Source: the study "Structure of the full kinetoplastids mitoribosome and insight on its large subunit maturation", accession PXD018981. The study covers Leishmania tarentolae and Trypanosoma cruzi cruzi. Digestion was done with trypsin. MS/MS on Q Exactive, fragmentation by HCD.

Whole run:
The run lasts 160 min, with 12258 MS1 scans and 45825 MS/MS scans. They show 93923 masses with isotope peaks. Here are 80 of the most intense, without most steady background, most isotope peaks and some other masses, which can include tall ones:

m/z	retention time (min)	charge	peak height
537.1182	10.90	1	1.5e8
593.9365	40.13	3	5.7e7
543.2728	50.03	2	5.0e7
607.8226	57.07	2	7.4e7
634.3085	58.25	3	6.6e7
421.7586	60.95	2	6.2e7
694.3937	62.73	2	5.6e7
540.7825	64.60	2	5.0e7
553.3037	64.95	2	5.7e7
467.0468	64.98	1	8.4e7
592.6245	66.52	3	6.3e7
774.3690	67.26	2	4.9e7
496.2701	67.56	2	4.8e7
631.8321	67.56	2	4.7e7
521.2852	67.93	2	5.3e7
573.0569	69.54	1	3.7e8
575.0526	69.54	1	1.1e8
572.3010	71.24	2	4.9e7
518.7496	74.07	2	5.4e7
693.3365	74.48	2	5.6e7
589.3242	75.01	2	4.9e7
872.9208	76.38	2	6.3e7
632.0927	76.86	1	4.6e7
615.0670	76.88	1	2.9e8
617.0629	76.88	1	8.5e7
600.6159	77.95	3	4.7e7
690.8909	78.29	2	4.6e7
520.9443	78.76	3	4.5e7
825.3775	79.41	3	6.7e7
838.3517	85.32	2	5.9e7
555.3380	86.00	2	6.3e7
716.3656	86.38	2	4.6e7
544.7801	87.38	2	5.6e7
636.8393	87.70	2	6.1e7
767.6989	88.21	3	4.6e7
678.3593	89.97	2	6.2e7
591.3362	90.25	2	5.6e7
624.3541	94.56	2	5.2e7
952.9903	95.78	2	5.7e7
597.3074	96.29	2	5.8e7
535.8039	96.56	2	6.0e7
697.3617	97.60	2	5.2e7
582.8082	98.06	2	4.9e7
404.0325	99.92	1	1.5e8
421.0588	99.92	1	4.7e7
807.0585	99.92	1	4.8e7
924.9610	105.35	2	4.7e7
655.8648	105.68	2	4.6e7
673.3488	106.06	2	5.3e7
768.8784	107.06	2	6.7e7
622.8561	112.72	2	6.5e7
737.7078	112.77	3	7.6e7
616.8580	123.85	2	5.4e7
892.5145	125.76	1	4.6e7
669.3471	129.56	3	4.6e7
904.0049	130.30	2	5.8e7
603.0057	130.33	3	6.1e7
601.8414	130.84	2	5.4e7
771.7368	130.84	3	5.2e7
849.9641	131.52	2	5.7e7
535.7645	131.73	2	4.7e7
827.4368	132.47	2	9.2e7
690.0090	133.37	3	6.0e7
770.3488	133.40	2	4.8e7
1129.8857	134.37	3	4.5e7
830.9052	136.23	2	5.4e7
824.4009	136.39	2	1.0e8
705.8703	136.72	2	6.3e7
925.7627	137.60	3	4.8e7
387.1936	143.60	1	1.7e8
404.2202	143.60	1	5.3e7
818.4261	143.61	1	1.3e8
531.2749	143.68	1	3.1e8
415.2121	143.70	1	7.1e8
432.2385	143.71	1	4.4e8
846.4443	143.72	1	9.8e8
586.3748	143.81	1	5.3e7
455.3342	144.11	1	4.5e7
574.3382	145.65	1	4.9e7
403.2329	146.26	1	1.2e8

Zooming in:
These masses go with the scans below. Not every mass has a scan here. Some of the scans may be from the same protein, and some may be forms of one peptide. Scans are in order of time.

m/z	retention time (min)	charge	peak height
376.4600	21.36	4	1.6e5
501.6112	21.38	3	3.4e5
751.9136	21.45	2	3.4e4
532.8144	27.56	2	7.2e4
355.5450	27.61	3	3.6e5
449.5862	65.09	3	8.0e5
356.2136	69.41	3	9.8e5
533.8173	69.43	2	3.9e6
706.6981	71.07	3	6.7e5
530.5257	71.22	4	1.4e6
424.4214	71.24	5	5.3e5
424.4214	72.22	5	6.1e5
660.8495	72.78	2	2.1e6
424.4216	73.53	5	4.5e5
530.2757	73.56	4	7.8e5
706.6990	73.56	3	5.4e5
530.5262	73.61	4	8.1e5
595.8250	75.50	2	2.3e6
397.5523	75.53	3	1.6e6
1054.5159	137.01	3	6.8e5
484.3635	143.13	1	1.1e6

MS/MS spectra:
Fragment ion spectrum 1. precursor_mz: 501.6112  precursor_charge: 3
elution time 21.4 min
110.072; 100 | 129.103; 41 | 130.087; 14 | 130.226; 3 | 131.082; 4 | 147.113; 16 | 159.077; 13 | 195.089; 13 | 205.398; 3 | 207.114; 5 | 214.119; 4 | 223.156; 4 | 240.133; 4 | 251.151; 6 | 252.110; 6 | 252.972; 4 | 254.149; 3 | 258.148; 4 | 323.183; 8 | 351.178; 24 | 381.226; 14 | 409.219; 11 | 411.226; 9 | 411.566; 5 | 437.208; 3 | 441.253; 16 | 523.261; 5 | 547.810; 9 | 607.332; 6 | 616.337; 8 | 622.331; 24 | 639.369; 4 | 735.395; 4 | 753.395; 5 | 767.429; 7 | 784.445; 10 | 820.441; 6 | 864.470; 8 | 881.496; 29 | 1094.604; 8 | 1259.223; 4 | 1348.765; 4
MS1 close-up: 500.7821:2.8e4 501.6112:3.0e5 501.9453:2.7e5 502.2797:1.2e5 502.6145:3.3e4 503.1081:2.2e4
Suggested sequence: TGIHGGVPPRQQQK (prob. 0.99)
Peak labels:
110.072: H immonium
129.103: y1-H2O
130.087: y1-NH3
131.082: a2
147.113: y1
159.077: b2
195.089: internal-HG
214.119: internal-GGV
223.156: internal-IH-CO
251.151: internal-IH
252.110: internal-HGG
254.149: b3-H2O
258.148: y2-NH3
351.178: internal-HGGV
381.226: a4
409.219: b4
411.226: y11+++
441.253: y7++
523.261: b6
547.810: y10++
607.332: internal-PPRQQ
616.337: y11++
622.331: b7
735.395: internal-PPRQQQ
784.445: y6
864.470: y7-NH3
881.496: y7
1094.604: y10

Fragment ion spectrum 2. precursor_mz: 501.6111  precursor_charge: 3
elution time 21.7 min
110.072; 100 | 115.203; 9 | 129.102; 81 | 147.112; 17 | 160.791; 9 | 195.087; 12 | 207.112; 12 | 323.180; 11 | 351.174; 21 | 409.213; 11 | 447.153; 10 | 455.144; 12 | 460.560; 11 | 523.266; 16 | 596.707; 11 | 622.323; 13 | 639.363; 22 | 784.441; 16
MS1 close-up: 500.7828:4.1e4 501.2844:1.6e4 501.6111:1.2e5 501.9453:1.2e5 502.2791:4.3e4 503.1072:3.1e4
Same precursor as scan 1 and at about the same time. The peaks in common include scan 1's b4, b6, b7, y1 and y6.
Suggested sequence: TGIHGGVPPRQQQK (prob. 0.90)
Peak labels:
110.072: H immonium
129.102: y1-H2O
147.112: y1
195.087: internal-HG
351.174: internal-HGGV
409.213: b4
523.266: b6
622.323: b7
784.441: y6

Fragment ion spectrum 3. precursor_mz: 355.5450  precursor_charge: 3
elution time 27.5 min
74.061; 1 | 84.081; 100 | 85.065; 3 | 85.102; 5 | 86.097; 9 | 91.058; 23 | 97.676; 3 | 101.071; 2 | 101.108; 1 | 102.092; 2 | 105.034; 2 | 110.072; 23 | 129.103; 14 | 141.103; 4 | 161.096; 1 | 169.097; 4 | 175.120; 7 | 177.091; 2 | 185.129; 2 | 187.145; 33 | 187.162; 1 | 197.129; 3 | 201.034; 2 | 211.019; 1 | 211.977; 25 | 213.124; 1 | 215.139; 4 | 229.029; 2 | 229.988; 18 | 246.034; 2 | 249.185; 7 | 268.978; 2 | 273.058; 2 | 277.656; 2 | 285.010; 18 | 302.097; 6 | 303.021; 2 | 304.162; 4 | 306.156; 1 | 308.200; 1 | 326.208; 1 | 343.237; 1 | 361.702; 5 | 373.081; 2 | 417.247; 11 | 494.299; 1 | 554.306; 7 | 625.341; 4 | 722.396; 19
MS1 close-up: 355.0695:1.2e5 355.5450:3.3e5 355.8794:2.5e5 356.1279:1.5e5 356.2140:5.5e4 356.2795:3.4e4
Suggested sequence: KTIPAHLER (prob. 0.99)
Peak labels:
74.061: T immonium
84.081: K-NH3 immonium
86.097: L/I immonium
101.108: a1
110.072: H immonium
175.120: y1
213.124: b2-NH3
277.656: y4++
304.162: y2
306.156: internal-PAH
326.208: b3-NH3
343.237: b3
361.702: y6++
417.247: y3
494.299: b5-NH3
554.306: y4
625.341: y5
722.396: y6

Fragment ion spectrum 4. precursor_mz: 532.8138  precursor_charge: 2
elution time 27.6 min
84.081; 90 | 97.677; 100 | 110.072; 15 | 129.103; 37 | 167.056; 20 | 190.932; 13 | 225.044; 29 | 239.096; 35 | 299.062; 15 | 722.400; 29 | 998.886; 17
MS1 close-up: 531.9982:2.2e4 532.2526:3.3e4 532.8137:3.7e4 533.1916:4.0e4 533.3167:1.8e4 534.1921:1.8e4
Suggested sequence: KTIPAHLER (prob. 0.60)
Peak labels:
84.081: K-NH3 immonium
110.072: H immonium
722.400: y6

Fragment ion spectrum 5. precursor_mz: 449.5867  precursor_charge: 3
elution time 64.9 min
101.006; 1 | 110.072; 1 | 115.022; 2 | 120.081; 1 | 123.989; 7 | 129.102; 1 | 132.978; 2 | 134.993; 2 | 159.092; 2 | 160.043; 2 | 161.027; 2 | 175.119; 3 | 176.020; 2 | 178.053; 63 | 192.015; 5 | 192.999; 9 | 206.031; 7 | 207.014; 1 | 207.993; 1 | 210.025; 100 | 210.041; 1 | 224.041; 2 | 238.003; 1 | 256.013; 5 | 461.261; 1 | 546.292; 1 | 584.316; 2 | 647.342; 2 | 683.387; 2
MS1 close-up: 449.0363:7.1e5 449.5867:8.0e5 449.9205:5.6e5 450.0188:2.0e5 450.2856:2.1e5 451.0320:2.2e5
Suggested sequence: VREQAVWFRR (prob. 0.90)
Peak labels:
120.081: b2-NH3++
159.092: W immonium
175.119: y1
461.261: y3-NH3
546.292: y8++
584.316: b5
647.342: y4-NH3
683.387: b6

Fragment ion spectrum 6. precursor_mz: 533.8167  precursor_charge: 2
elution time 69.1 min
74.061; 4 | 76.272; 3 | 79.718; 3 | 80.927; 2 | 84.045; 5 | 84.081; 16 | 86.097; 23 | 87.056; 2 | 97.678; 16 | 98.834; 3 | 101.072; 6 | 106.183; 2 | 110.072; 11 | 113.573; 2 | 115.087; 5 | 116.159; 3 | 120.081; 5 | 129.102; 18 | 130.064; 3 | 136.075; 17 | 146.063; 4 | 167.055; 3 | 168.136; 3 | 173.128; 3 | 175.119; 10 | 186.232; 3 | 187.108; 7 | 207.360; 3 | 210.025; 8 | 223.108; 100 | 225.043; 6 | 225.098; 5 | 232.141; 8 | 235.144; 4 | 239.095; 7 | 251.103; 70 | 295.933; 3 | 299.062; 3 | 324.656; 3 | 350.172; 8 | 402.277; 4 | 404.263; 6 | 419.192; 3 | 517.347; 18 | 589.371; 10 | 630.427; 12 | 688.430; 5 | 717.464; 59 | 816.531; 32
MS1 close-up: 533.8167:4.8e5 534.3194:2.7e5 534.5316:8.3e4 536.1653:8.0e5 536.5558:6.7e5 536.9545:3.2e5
Suggested sequence: SYVSLITRK (prob. 0.99)
Peak labels:
74.061: T immonium
84.081: K-NH3 immonium
86.097: L/I immonium
129.102: y1-H2O
136.075: Y immonium
187.108: internal-VS
223.108: a2
251.103: b2
350.172: b3
404.263: y3
419.192: b4-H2O
517.347: y4
630.427: y5
717.464: y6
816.531: y7

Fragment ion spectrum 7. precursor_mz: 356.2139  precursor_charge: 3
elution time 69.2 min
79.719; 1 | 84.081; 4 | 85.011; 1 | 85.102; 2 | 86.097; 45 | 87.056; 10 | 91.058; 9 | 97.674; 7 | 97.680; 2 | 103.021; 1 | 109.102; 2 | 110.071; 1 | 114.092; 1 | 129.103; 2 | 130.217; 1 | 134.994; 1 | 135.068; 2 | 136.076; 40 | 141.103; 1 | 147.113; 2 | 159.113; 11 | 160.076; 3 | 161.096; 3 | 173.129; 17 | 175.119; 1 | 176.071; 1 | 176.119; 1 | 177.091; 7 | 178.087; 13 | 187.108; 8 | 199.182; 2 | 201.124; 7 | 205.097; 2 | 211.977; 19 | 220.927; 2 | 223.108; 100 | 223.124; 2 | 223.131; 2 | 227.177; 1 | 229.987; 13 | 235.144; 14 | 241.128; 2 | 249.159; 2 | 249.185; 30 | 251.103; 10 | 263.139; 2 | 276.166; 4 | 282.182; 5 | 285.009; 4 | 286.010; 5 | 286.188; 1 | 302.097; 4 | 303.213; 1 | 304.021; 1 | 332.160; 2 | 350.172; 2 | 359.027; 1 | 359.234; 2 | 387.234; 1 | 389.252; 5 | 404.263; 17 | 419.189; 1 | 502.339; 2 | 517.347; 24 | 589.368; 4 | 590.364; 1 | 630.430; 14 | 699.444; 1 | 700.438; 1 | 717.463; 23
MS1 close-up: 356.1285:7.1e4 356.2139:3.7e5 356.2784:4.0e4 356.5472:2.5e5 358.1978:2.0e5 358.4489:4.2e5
The same neutral mass as scan 6, in a different charge state and at about the same time. The peaks in common include that scan's b2, b3, y3, y4, y5 and y6.
Suggested sequence: SYVSLITRK (prob. 0.99)
Peak labels:
84.081: K-NH3 immonium
86.097: L/I immonium
129.103: y1-H2O
136.076: Y immonium
147.113: y1
159.113: internal-VS-CO
173.129: internal-SL-CO
187.108: internal-VS
199.182: internal-LI-CO
201.124: internal-SL
223.108: a2
227.177: internal-LI
235.144: internal-YV-CO
251.103: b2
263.139: internal-YV
286.188: y2-NH3
303.213: y2
332.160: b3-H2O
350.172: b3
359.234: y6++
387.234: y3-NH3
404.263: y3
419.189: b4-H2O
517.347: y4
630.430: y5
700.438: y6-NH3
717.463: y6

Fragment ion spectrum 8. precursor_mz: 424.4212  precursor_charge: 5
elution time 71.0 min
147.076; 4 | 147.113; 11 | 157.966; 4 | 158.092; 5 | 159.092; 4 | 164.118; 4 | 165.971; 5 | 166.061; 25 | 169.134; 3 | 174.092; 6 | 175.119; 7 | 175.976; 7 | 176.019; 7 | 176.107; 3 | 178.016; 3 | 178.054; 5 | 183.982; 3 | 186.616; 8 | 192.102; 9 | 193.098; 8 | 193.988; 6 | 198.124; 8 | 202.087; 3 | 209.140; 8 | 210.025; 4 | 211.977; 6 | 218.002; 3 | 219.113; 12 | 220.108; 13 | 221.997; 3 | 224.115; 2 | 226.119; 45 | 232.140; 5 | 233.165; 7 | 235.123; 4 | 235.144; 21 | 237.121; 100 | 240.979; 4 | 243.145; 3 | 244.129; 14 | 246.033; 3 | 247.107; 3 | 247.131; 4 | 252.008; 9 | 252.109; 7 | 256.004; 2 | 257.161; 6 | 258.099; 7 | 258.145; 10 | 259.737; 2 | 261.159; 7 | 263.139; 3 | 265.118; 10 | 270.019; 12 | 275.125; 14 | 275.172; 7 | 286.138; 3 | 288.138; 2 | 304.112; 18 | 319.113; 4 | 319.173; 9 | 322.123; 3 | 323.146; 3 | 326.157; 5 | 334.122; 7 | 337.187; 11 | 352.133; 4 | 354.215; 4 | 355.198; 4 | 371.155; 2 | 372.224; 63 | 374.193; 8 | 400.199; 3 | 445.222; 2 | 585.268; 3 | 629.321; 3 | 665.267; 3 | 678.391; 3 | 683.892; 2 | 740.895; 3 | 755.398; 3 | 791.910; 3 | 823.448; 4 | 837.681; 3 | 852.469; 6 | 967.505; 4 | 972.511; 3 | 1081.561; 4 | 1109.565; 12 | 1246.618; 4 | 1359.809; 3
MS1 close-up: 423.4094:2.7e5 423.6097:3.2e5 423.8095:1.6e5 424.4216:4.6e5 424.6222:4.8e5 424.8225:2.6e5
Suggested sequence: TYVHHNATWRPVFHPQK (prob. 0.90)
Peak labels:
147.113: y1
159.092: W immonium
186.616: y3++
237.121: a2
247.107: b2-H2O
257.161: y2-H2O
258.145: y2-NH3
265.118: b2
275.172: y2
323.146: internal-HNA
354.215: y3-H2O
355.198: y3-NH3
372.224: y3
374.193: internal-VHH
400.199: internal-YVH
740.895: y12++
852.469: y7

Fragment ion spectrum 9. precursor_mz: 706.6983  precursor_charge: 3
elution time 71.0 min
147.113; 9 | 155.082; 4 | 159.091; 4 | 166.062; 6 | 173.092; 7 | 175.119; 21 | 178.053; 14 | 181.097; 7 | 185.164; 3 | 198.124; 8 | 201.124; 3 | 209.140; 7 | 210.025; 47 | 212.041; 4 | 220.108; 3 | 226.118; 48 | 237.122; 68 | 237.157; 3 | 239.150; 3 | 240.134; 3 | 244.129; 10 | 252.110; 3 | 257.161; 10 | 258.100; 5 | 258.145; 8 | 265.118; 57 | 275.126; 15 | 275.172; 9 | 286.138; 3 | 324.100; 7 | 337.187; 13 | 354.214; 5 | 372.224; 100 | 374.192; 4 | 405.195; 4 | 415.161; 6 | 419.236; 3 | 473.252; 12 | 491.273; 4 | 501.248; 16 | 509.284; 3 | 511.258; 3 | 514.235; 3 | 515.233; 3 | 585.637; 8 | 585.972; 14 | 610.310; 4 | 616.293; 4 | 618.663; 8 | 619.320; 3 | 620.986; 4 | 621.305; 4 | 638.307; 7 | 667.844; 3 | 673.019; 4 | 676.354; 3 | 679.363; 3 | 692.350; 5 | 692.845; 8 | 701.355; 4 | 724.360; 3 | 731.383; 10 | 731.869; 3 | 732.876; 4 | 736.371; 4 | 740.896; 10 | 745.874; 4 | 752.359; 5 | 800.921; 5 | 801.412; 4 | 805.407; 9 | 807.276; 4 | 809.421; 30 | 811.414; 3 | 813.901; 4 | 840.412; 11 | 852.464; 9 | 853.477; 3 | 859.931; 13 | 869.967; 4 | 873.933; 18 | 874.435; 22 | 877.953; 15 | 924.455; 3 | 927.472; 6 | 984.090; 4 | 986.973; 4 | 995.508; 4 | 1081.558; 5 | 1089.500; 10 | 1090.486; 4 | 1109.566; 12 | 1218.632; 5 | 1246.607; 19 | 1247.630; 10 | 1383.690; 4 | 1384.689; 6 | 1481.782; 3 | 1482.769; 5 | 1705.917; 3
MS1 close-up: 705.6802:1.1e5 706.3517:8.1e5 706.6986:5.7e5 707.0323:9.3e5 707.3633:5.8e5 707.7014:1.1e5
The same neutral mass as scan 8, at another charge and at about the same time. Shared peaks include that scan's b2, y1, y2, y3, y7 and y12++.
Suggested sequence: TYVHHNATWRPVFHPQK (prob. 0.99)
Peak labels:
147.113: y1
155.082: internal-AT-H2O
159.091: W immonium
173.092: internal-AT
198.124: internal-PQ-CO
226.118: internal-PQ
237.122: a2
252.110: internal-HN
257.161: y2-H2O
258.145: y2-NH3
265.118: b2
275.126: internal-HH
275.172: y2
354.214: y3-H2O
372.224: y3
374.192: internal-VHH
473.252: a4
491.273: y4-H2O
501.248: b4
509.284: y4
585.637: y14+++
585.972: y14+++ M+1
610.310: a5
618.663: y15+++
638.307: b5
673.019: y16+++
731.869: b12++
740.896: y12++
752.359: b6
800.921: y13-NH3++
805.407: b13++
809.421: y13++
852.464: y7
873.933: b14++
874.435: b14++ M+1
877.953: y14++

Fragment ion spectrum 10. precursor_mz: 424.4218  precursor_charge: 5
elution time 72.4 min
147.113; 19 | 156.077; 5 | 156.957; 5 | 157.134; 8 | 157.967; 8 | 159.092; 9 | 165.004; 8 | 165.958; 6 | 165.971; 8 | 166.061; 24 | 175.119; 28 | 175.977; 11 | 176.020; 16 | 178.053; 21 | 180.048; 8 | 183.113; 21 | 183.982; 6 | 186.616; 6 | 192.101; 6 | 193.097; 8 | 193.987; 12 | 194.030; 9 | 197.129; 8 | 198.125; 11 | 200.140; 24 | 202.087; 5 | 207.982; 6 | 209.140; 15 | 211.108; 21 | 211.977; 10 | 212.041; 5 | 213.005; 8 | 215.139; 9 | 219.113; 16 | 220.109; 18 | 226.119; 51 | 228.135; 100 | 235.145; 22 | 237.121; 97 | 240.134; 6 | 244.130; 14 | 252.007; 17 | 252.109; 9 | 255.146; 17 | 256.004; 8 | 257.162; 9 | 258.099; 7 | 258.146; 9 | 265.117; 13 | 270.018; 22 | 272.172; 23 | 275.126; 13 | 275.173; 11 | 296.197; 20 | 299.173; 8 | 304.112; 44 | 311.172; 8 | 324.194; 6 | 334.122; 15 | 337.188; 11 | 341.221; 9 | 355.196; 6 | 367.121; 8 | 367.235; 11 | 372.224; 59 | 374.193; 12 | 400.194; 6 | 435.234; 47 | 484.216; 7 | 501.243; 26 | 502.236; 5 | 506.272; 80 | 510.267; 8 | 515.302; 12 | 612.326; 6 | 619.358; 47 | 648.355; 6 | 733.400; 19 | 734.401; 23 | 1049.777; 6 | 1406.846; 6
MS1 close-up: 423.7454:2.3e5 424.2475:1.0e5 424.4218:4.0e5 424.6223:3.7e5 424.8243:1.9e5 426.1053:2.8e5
The same neutral mass as scan 9, at another charge. The peaks in common include that scan's b2, b4, y1, y2 and y3.
Suggested sequence: TYVHHNATWRPVFHPQK (prob. 0.90)
Peak labels:
147.113: y1
159.092: W immonium
186.616: y3++
237.121: a2
255.146: y4++
257.162: y2-H2O
258.146: y2-NH3
265.117: b2
275.173: y2
355.196: y3-NH3
372.224: y3
374.193: internal-VHH
501.243: b4
648.355: y10++

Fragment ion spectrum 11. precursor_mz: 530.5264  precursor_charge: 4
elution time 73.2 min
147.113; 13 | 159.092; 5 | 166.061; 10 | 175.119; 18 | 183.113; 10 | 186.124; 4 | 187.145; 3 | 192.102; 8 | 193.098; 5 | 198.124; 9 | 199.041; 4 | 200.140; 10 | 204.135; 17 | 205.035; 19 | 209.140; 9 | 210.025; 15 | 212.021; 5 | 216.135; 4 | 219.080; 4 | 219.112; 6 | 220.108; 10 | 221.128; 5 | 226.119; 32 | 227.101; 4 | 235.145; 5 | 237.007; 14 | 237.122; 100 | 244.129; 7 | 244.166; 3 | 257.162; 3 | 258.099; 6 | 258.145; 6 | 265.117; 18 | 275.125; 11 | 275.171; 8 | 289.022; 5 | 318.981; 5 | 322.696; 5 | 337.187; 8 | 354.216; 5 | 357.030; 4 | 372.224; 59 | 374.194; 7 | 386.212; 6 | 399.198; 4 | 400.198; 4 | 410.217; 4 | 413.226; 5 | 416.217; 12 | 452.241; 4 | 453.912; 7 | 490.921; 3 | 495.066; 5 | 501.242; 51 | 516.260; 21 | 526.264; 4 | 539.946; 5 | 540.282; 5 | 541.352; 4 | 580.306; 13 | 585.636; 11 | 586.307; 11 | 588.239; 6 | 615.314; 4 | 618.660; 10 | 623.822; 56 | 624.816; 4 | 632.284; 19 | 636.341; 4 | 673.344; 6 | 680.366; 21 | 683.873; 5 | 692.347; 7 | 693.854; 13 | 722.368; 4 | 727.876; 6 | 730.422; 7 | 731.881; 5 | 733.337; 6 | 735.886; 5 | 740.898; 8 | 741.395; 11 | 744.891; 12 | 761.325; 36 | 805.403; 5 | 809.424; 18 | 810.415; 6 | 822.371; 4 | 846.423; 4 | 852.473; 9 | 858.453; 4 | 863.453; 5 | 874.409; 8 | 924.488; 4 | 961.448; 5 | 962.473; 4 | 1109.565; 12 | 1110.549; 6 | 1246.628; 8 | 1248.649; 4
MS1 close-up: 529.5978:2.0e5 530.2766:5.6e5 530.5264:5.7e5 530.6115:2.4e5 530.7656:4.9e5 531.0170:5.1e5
Suggested sequence: TYVHHNATWRPVFHPQK with an M+1 precursor (prob. 0.99)
Peak labels:
147.113: y1
159.092: W immonium
237.122: a2
257.162: y2-H2O
258.145: y2-NH3
265.117: b2
275.171: y2
354.216: y3-H2O
372.224: y3
374.194: internal-VHH
400.198: internal-YVH
501.242: b4
539.946: y13+++
540.282: y13+++ M+1
585.636: y14+++
615.314: b15+++
618.660: y15+++
683.873: y11++
731.881: b12++
740.898: y12++
741.395: y12++ M+1
805.403: b13++
809.424: y13++
852.473: y7

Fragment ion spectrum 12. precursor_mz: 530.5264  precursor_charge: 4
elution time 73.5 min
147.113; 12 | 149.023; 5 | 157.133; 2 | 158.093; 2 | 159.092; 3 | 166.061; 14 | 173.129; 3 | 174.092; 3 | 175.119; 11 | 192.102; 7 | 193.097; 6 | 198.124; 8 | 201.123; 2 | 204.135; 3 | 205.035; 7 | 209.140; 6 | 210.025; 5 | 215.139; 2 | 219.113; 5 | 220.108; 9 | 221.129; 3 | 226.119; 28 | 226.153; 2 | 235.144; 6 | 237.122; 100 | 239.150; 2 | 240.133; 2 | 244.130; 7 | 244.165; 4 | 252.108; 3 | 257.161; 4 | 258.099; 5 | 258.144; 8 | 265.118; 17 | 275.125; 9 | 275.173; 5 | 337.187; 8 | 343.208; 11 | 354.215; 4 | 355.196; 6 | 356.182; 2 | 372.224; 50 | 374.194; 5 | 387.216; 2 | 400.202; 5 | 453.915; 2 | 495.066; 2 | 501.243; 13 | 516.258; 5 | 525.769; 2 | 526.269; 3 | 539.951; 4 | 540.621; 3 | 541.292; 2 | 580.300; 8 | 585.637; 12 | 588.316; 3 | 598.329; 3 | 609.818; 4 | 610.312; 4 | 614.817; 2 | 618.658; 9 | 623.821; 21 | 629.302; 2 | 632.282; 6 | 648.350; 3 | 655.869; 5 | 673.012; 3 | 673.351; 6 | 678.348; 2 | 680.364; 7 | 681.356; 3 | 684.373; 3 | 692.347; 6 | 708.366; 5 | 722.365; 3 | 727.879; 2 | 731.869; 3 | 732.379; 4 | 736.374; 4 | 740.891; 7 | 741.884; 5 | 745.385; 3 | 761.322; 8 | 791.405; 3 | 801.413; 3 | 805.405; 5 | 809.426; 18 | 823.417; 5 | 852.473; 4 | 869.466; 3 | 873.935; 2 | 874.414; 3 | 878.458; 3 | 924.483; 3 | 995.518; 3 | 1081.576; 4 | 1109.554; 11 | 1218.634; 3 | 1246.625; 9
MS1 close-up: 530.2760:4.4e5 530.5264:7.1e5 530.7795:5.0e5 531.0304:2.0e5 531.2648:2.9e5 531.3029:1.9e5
Suggested sequence: TYVHHNATWRPVFHPQK with an M+1 precursor (prob. 0.99)
Peak labels:
147.113: y1
159.092: W immonium
198.124: internal-PQ-CO
226.119: internal-PQ
237.122: a2
252.108: internal-HN
257.161: y2-H2O
258.144: y2-NH3
265.118: b2
275.125: internal-HH
275.173: y2
354.215: y3-H2O
355.196: y3-NH3
372.224: y3
374.194: internal-VHH
501.243: b4
525.769: precursor-H2O++++
539.951: y13+++
585.637: y14+++
618.658: y15+++
648.350: y10++
673.012: y16+++
673.351: y16+++ M+1
731.869: b12++
732.379: y12-NH3++
740.891: y12++
805.405: b13++
809.426: y13++
852.473: y7
873.935: b14++

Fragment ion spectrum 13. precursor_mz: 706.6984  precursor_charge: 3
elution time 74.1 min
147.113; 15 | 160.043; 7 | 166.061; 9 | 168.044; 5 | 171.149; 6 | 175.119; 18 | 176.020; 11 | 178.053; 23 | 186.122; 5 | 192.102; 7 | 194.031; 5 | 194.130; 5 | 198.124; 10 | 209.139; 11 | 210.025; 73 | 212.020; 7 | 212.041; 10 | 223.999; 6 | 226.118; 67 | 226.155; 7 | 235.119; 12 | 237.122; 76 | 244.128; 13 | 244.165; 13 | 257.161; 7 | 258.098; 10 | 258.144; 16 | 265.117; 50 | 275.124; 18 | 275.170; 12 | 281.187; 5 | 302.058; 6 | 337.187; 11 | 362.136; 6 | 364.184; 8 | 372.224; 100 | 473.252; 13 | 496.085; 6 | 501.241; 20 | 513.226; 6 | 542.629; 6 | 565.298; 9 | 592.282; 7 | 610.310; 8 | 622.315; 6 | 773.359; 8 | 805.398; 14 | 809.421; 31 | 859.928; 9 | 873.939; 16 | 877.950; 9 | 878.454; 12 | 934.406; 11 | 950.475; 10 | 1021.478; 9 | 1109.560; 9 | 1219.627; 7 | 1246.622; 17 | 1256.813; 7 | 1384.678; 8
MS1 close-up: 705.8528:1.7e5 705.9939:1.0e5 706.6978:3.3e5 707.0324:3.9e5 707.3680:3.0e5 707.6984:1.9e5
Same precursor as scan 9, but 3 min later. Shared peaks include scan 9's b4, b13++, b14++, y1, y2, y3, y13++ and y14++.
Suggested sequence: TYVHHNATWRPVFHPQK (prob. 0.90)
Peak labels:
147.113: y1
237.122: a2
257.161: y2-H2O
258.144: y2-NH3
265.117: b2
275.170: y2
364.184: b3
372.224: y3
473.252: a4
501.241: b4
805.398: b13++
809.421: y13++
873.939: b14++
877.950: y14++
878.454: y14++ M+1

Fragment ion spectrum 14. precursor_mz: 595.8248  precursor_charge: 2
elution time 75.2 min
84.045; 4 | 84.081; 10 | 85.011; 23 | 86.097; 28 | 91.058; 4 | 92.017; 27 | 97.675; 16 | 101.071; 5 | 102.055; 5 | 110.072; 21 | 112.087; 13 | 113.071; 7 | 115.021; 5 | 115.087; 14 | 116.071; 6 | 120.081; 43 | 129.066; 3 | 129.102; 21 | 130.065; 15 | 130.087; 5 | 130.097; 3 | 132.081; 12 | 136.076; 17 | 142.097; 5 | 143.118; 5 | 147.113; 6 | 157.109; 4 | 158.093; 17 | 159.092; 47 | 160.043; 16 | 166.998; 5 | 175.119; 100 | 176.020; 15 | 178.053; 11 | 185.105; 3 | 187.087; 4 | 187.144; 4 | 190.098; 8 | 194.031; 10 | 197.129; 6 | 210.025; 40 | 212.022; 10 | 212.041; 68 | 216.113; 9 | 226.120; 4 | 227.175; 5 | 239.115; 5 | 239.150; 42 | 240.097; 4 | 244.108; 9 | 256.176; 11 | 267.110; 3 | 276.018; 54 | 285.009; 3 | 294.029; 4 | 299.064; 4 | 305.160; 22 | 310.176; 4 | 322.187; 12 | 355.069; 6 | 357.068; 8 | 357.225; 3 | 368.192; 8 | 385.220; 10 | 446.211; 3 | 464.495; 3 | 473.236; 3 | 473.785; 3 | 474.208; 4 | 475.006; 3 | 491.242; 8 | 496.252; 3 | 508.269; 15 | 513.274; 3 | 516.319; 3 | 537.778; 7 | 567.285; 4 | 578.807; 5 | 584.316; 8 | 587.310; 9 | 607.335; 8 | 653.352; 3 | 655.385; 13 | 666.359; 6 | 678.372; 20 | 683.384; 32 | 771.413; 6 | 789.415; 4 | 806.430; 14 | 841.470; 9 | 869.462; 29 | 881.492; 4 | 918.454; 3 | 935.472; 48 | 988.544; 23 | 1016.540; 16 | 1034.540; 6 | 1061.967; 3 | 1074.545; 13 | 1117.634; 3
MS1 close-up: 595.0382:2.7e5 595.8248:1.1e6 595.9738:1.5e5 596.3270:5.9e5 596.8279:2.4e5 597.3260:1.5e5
Relative to scan 5, this peptide measures about 156.10 Da lighter. The peaks in common include that scan's b5, b6 and y1.
Suggested sequence: VREQAVWFR (prob. 0.99)
Peak labels:
84.045: E-H2O immonium
101.071: Q immonium
102.055: E immonium
112.087: R-NH3 immonium
120.081: F immonium
157.109: y1-H2O
158.093: y1-NH3
159.092: W immonium
175.119: y1
239.150: b2-NH3
256.176: b2
305.160: y2-NH3
322.187: y2
357.225: a3
368.192: b3-NH3
385.220: b3
491.242: y3-NH3
496.252: b4-NH3
508.269: y3
513.274: b4
537.778: y8-NH3++
567.285: b5-NH3
584.316: b5
587.310: precursor-NH3++
607.335: y4
655.385: a6
666.359: b6-NH3
678.372: y5
683.384: b6
806.430: y6
841.470: a7
869.462: b7
918.454: y7-NH3
935.472: y7
1016.540: b8
1074.545: y8-NH3

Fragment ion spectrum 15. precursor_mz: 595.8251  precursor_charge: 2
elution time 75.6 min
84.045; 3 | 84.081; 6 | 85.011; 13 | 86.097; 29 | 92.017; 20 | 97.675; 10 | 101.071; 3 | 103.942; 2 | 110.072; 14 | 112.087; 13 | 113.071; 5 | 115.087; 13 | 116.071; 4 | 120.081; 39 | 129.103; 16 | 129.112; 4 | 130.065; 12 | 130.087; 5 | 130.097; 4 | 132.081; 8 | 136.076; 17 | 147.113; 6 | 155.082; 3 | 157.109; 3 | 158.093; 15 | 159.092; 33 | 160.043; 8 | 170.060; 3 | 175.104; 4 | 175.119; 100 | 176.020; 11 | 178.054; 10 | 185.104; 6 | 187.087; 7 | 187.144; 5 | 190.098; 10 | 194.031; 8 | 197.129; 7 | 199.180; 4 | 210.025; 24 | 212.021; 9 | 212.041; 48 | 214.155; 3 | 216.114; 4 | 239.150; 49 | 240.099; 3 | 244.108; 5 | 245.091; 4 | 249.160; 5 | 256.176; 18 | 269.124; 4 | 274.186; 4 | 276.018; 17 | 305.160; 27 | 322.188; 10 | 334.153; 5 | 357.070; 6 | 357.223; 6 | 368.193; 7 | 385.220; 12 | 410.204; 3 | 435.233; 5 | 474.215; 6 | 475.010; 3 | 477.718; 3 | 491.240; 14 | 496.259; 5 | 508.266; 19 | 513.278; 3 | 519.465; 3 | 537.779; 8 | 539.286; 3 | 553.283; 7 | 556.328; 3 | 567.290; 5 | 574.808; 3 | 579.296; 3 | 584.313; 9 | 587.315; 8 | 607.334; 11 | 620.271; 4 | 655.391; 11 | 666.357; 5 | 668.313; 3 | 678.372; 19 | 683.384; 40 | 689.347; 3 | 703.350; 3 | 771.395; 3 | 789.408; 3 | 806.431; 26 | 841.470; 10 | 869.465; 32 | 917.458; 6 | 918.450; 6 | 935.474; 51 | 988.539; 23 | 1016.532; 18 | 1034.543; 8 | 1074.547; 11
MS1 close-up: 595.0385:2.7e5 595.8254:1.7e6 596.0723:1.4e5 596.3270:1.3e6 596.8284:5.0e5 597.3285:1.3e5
The same precursor as scan 14 and at about the same time. Shared peaks include that scan's b8, y1, y2, y3, y4, y5, y6 and y7.
Suggested sequence: VREQAVWFR (prob. 0.99)
Peak labels:
84.045: E-H2O immonium
101.071: Q immonium
112.087: R-NH3 immonium
120.081: F immonium
129.112: R immonium
157.109: y1-H2O
158.093: y1-NH3
159.092: W immonium
175.119: y1
239.150: b2-NH3
256.176: b2
305.160: y2-NH3
322.188: y2
334.153: internal-WF
357.223: a3
368.193: b3-NH3
385.220: b3
435.233: b7++
491.240: y3-NH3
508.266: y3
513.278: b4
537.779: y8-NH3++
567.290: b5-NH3
584.313: b5
587.315: precursor-NH3++
607.334: y4
655.391: a6
666.357: b6-NH3
678.372: y5
683.384: b6
789.408: y6-NH3
806.431: y6
841.470: a7
869.465: b7
917.458: y7-H2O
918.450: y7-NH3
935.474: y7
988.539: a8
1016.532: b8
1074.547: y8-NH3

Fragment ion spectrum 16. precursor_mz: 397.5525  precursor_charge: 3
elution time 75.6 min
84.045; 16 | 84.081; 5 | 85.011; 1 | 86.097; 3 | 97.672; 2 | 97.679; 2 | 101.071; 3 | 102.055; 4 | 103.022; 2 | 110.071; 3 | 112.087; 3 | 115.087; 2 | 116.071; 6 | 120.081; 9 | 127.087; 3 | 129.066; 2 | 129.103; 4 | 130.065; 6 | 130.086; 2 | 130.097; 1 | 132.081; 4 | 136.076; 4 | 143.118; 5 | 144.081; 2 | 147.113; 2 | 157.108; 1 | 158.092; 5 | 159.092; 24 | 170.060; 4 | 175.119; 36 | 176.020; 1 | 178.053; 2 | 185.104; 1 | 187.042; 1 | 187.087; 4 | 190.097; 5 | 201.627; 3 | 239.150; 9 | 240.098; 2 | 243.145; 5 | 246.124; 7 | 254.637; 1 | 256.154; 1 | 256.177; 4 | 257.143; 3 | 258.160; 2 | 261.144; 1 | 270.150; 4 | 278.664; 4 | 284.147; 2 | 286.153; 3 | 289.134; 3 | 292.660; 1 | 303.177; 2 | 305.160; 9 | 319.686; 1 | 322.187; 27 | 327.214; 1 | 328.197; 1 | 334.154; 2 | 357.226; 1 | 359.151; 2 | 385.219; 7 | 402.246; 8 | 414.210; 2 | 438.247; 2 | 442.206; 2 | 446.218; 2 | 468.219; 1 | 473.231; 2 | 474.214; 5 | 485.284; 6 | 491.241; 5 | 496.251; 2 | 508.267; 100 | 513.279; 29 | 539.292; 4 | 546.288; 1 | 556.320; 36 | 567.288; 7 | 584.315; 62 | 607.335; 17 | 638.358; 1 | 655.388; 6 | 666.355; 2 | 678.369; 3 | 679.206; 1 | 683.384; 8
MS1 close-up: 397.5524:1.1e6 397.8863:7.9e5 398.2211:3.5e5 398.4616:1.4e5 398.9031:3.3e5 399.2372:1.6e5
The same neutral mass as scan 15, at another charge and at about the same time. The peaks in common include scan 15's b4, b5, b6, y1, y2, y3, y4 and y5.
Suggested sequence: VREQAVWFR (prob. 0.99)
Peak labels:
84.045: E-H2O immonium
101.071: Q immonium
102.055: E immonium
112.087: R-NH3 immonium
120.081: b2-NH3++
157.108: y1-H2O
158.092: y1-NH3
159.092: W immonium
175.119: y1
239.150: b2-NH3
246.124: y3-NH3++
254.637: y3++
256.177: b2
257.143: b4++
284.147: b5-NH3++
286.153: internal-RE
292.660: b5++
305.160: y2-NH3
322.187: y2
334.154: internal-WF
357.226: a3
385.219: b3
414.210: internal-REQ
485.284: a4
491.241: y3-NH3
496.251: b4-NH3
508.267: y3
513.279: b4
546.288: y8++
556.320: a5
567.288: b5-NH3
584.315: b5
607.335: y4
655.388: a6
666.355: b6-NH3
678.369: y5
683.384: b6

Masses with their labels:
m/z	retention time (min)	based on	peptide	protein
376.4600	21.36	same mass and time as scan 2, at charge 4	TGIHGGVPPRQQQK	Dead/DEAH box helicase-like protein (A0A640KF27)
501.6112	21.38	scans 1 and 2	TGIHGGVPPRQQQK	Dead/DEAH box helicase-like protein (A0A640KF27)
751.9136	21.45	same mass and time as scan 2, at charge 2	TGIHGGVPPRQQQK	Dead/DEAH box helicase-like protein (A0A640KF27)
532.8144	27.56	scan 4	KTIPAHLER (uncertain)	Dead/DEAH box helicase-like protein (A0A640KF27), if the peptide is right
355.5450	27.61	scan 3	KTIPAHLER	Dead/DEAH box helicase-like protein (A0A640KF27)
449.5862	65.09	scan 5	VREQAVWFRR	Dead/DEAH box helicase-like protein (A0A640KF27)
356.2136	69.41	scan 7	SYVSLITRK	Dead/DEAH box helicase-like protein (A0A640KF27)
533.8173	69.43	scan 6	SYVSLITRK	Dead/DEAH box helicase-like protein (A0A640KF27)
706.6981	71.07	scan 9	TYVHHNATWRPVFHPQK	Dead/DEAH box helicase-like protein (A0A640KF27)
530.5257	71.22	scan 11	TYVHHNATWRPVFHPQK with an M+1 precursor	Dead/DEAH box helicase-like protein (A0A640KF27)
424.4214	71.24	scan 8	TYVHHNATWRPVFHPQK	Dead/DEAH box helicase-like protein (A0A640KF27)
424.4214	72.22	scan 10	TYVHHNATWRPVFHPQK	Dead/DEAH box helicase-like protein (A0A640KF27)
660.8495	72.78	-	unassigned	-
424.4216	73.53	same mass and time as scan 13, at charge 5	TYVHHNATWRPVFHPQK	Dead/DEAH box helicase-like protein (A0A640KF27)
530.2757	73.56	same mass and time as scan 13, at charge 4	TYVHHNATWRPVFHPQK	Dead/DEAH box helicase-like protein (A0A640KF27)
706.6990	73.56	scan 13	TYVHHNATWRPVFHPQK	Dead/DEAH box helicase-like protein (A0A640KF27)
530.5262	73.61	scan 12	TYVHHNATWRPVFHPQK with an M+1 precursor	Dead/DEAH box helicase-like protein (A0A640KF27)
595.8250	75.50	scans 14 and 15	VREQAVWFR	Dead/DEAH box helicase-like protein (A0A640KF27)
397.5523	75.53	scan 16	VREQAVWFR	Dead/DEAH box helicase-like protein (A0A640KF27)
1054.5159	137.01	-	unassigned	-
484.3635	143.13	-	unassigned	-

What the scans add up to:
- Scans 1, 2, 3, 5, 6, 7, 8, 9, 10, 11, 12, 13, 14, 15 and 16: 6 peptides of Dead/DEAH box helicase-like protein (LtaPh_0908600, A0A640KF27). These scans cover residues 652-699 and 704-713 of its 769 residues. Scan 4 may belong here too.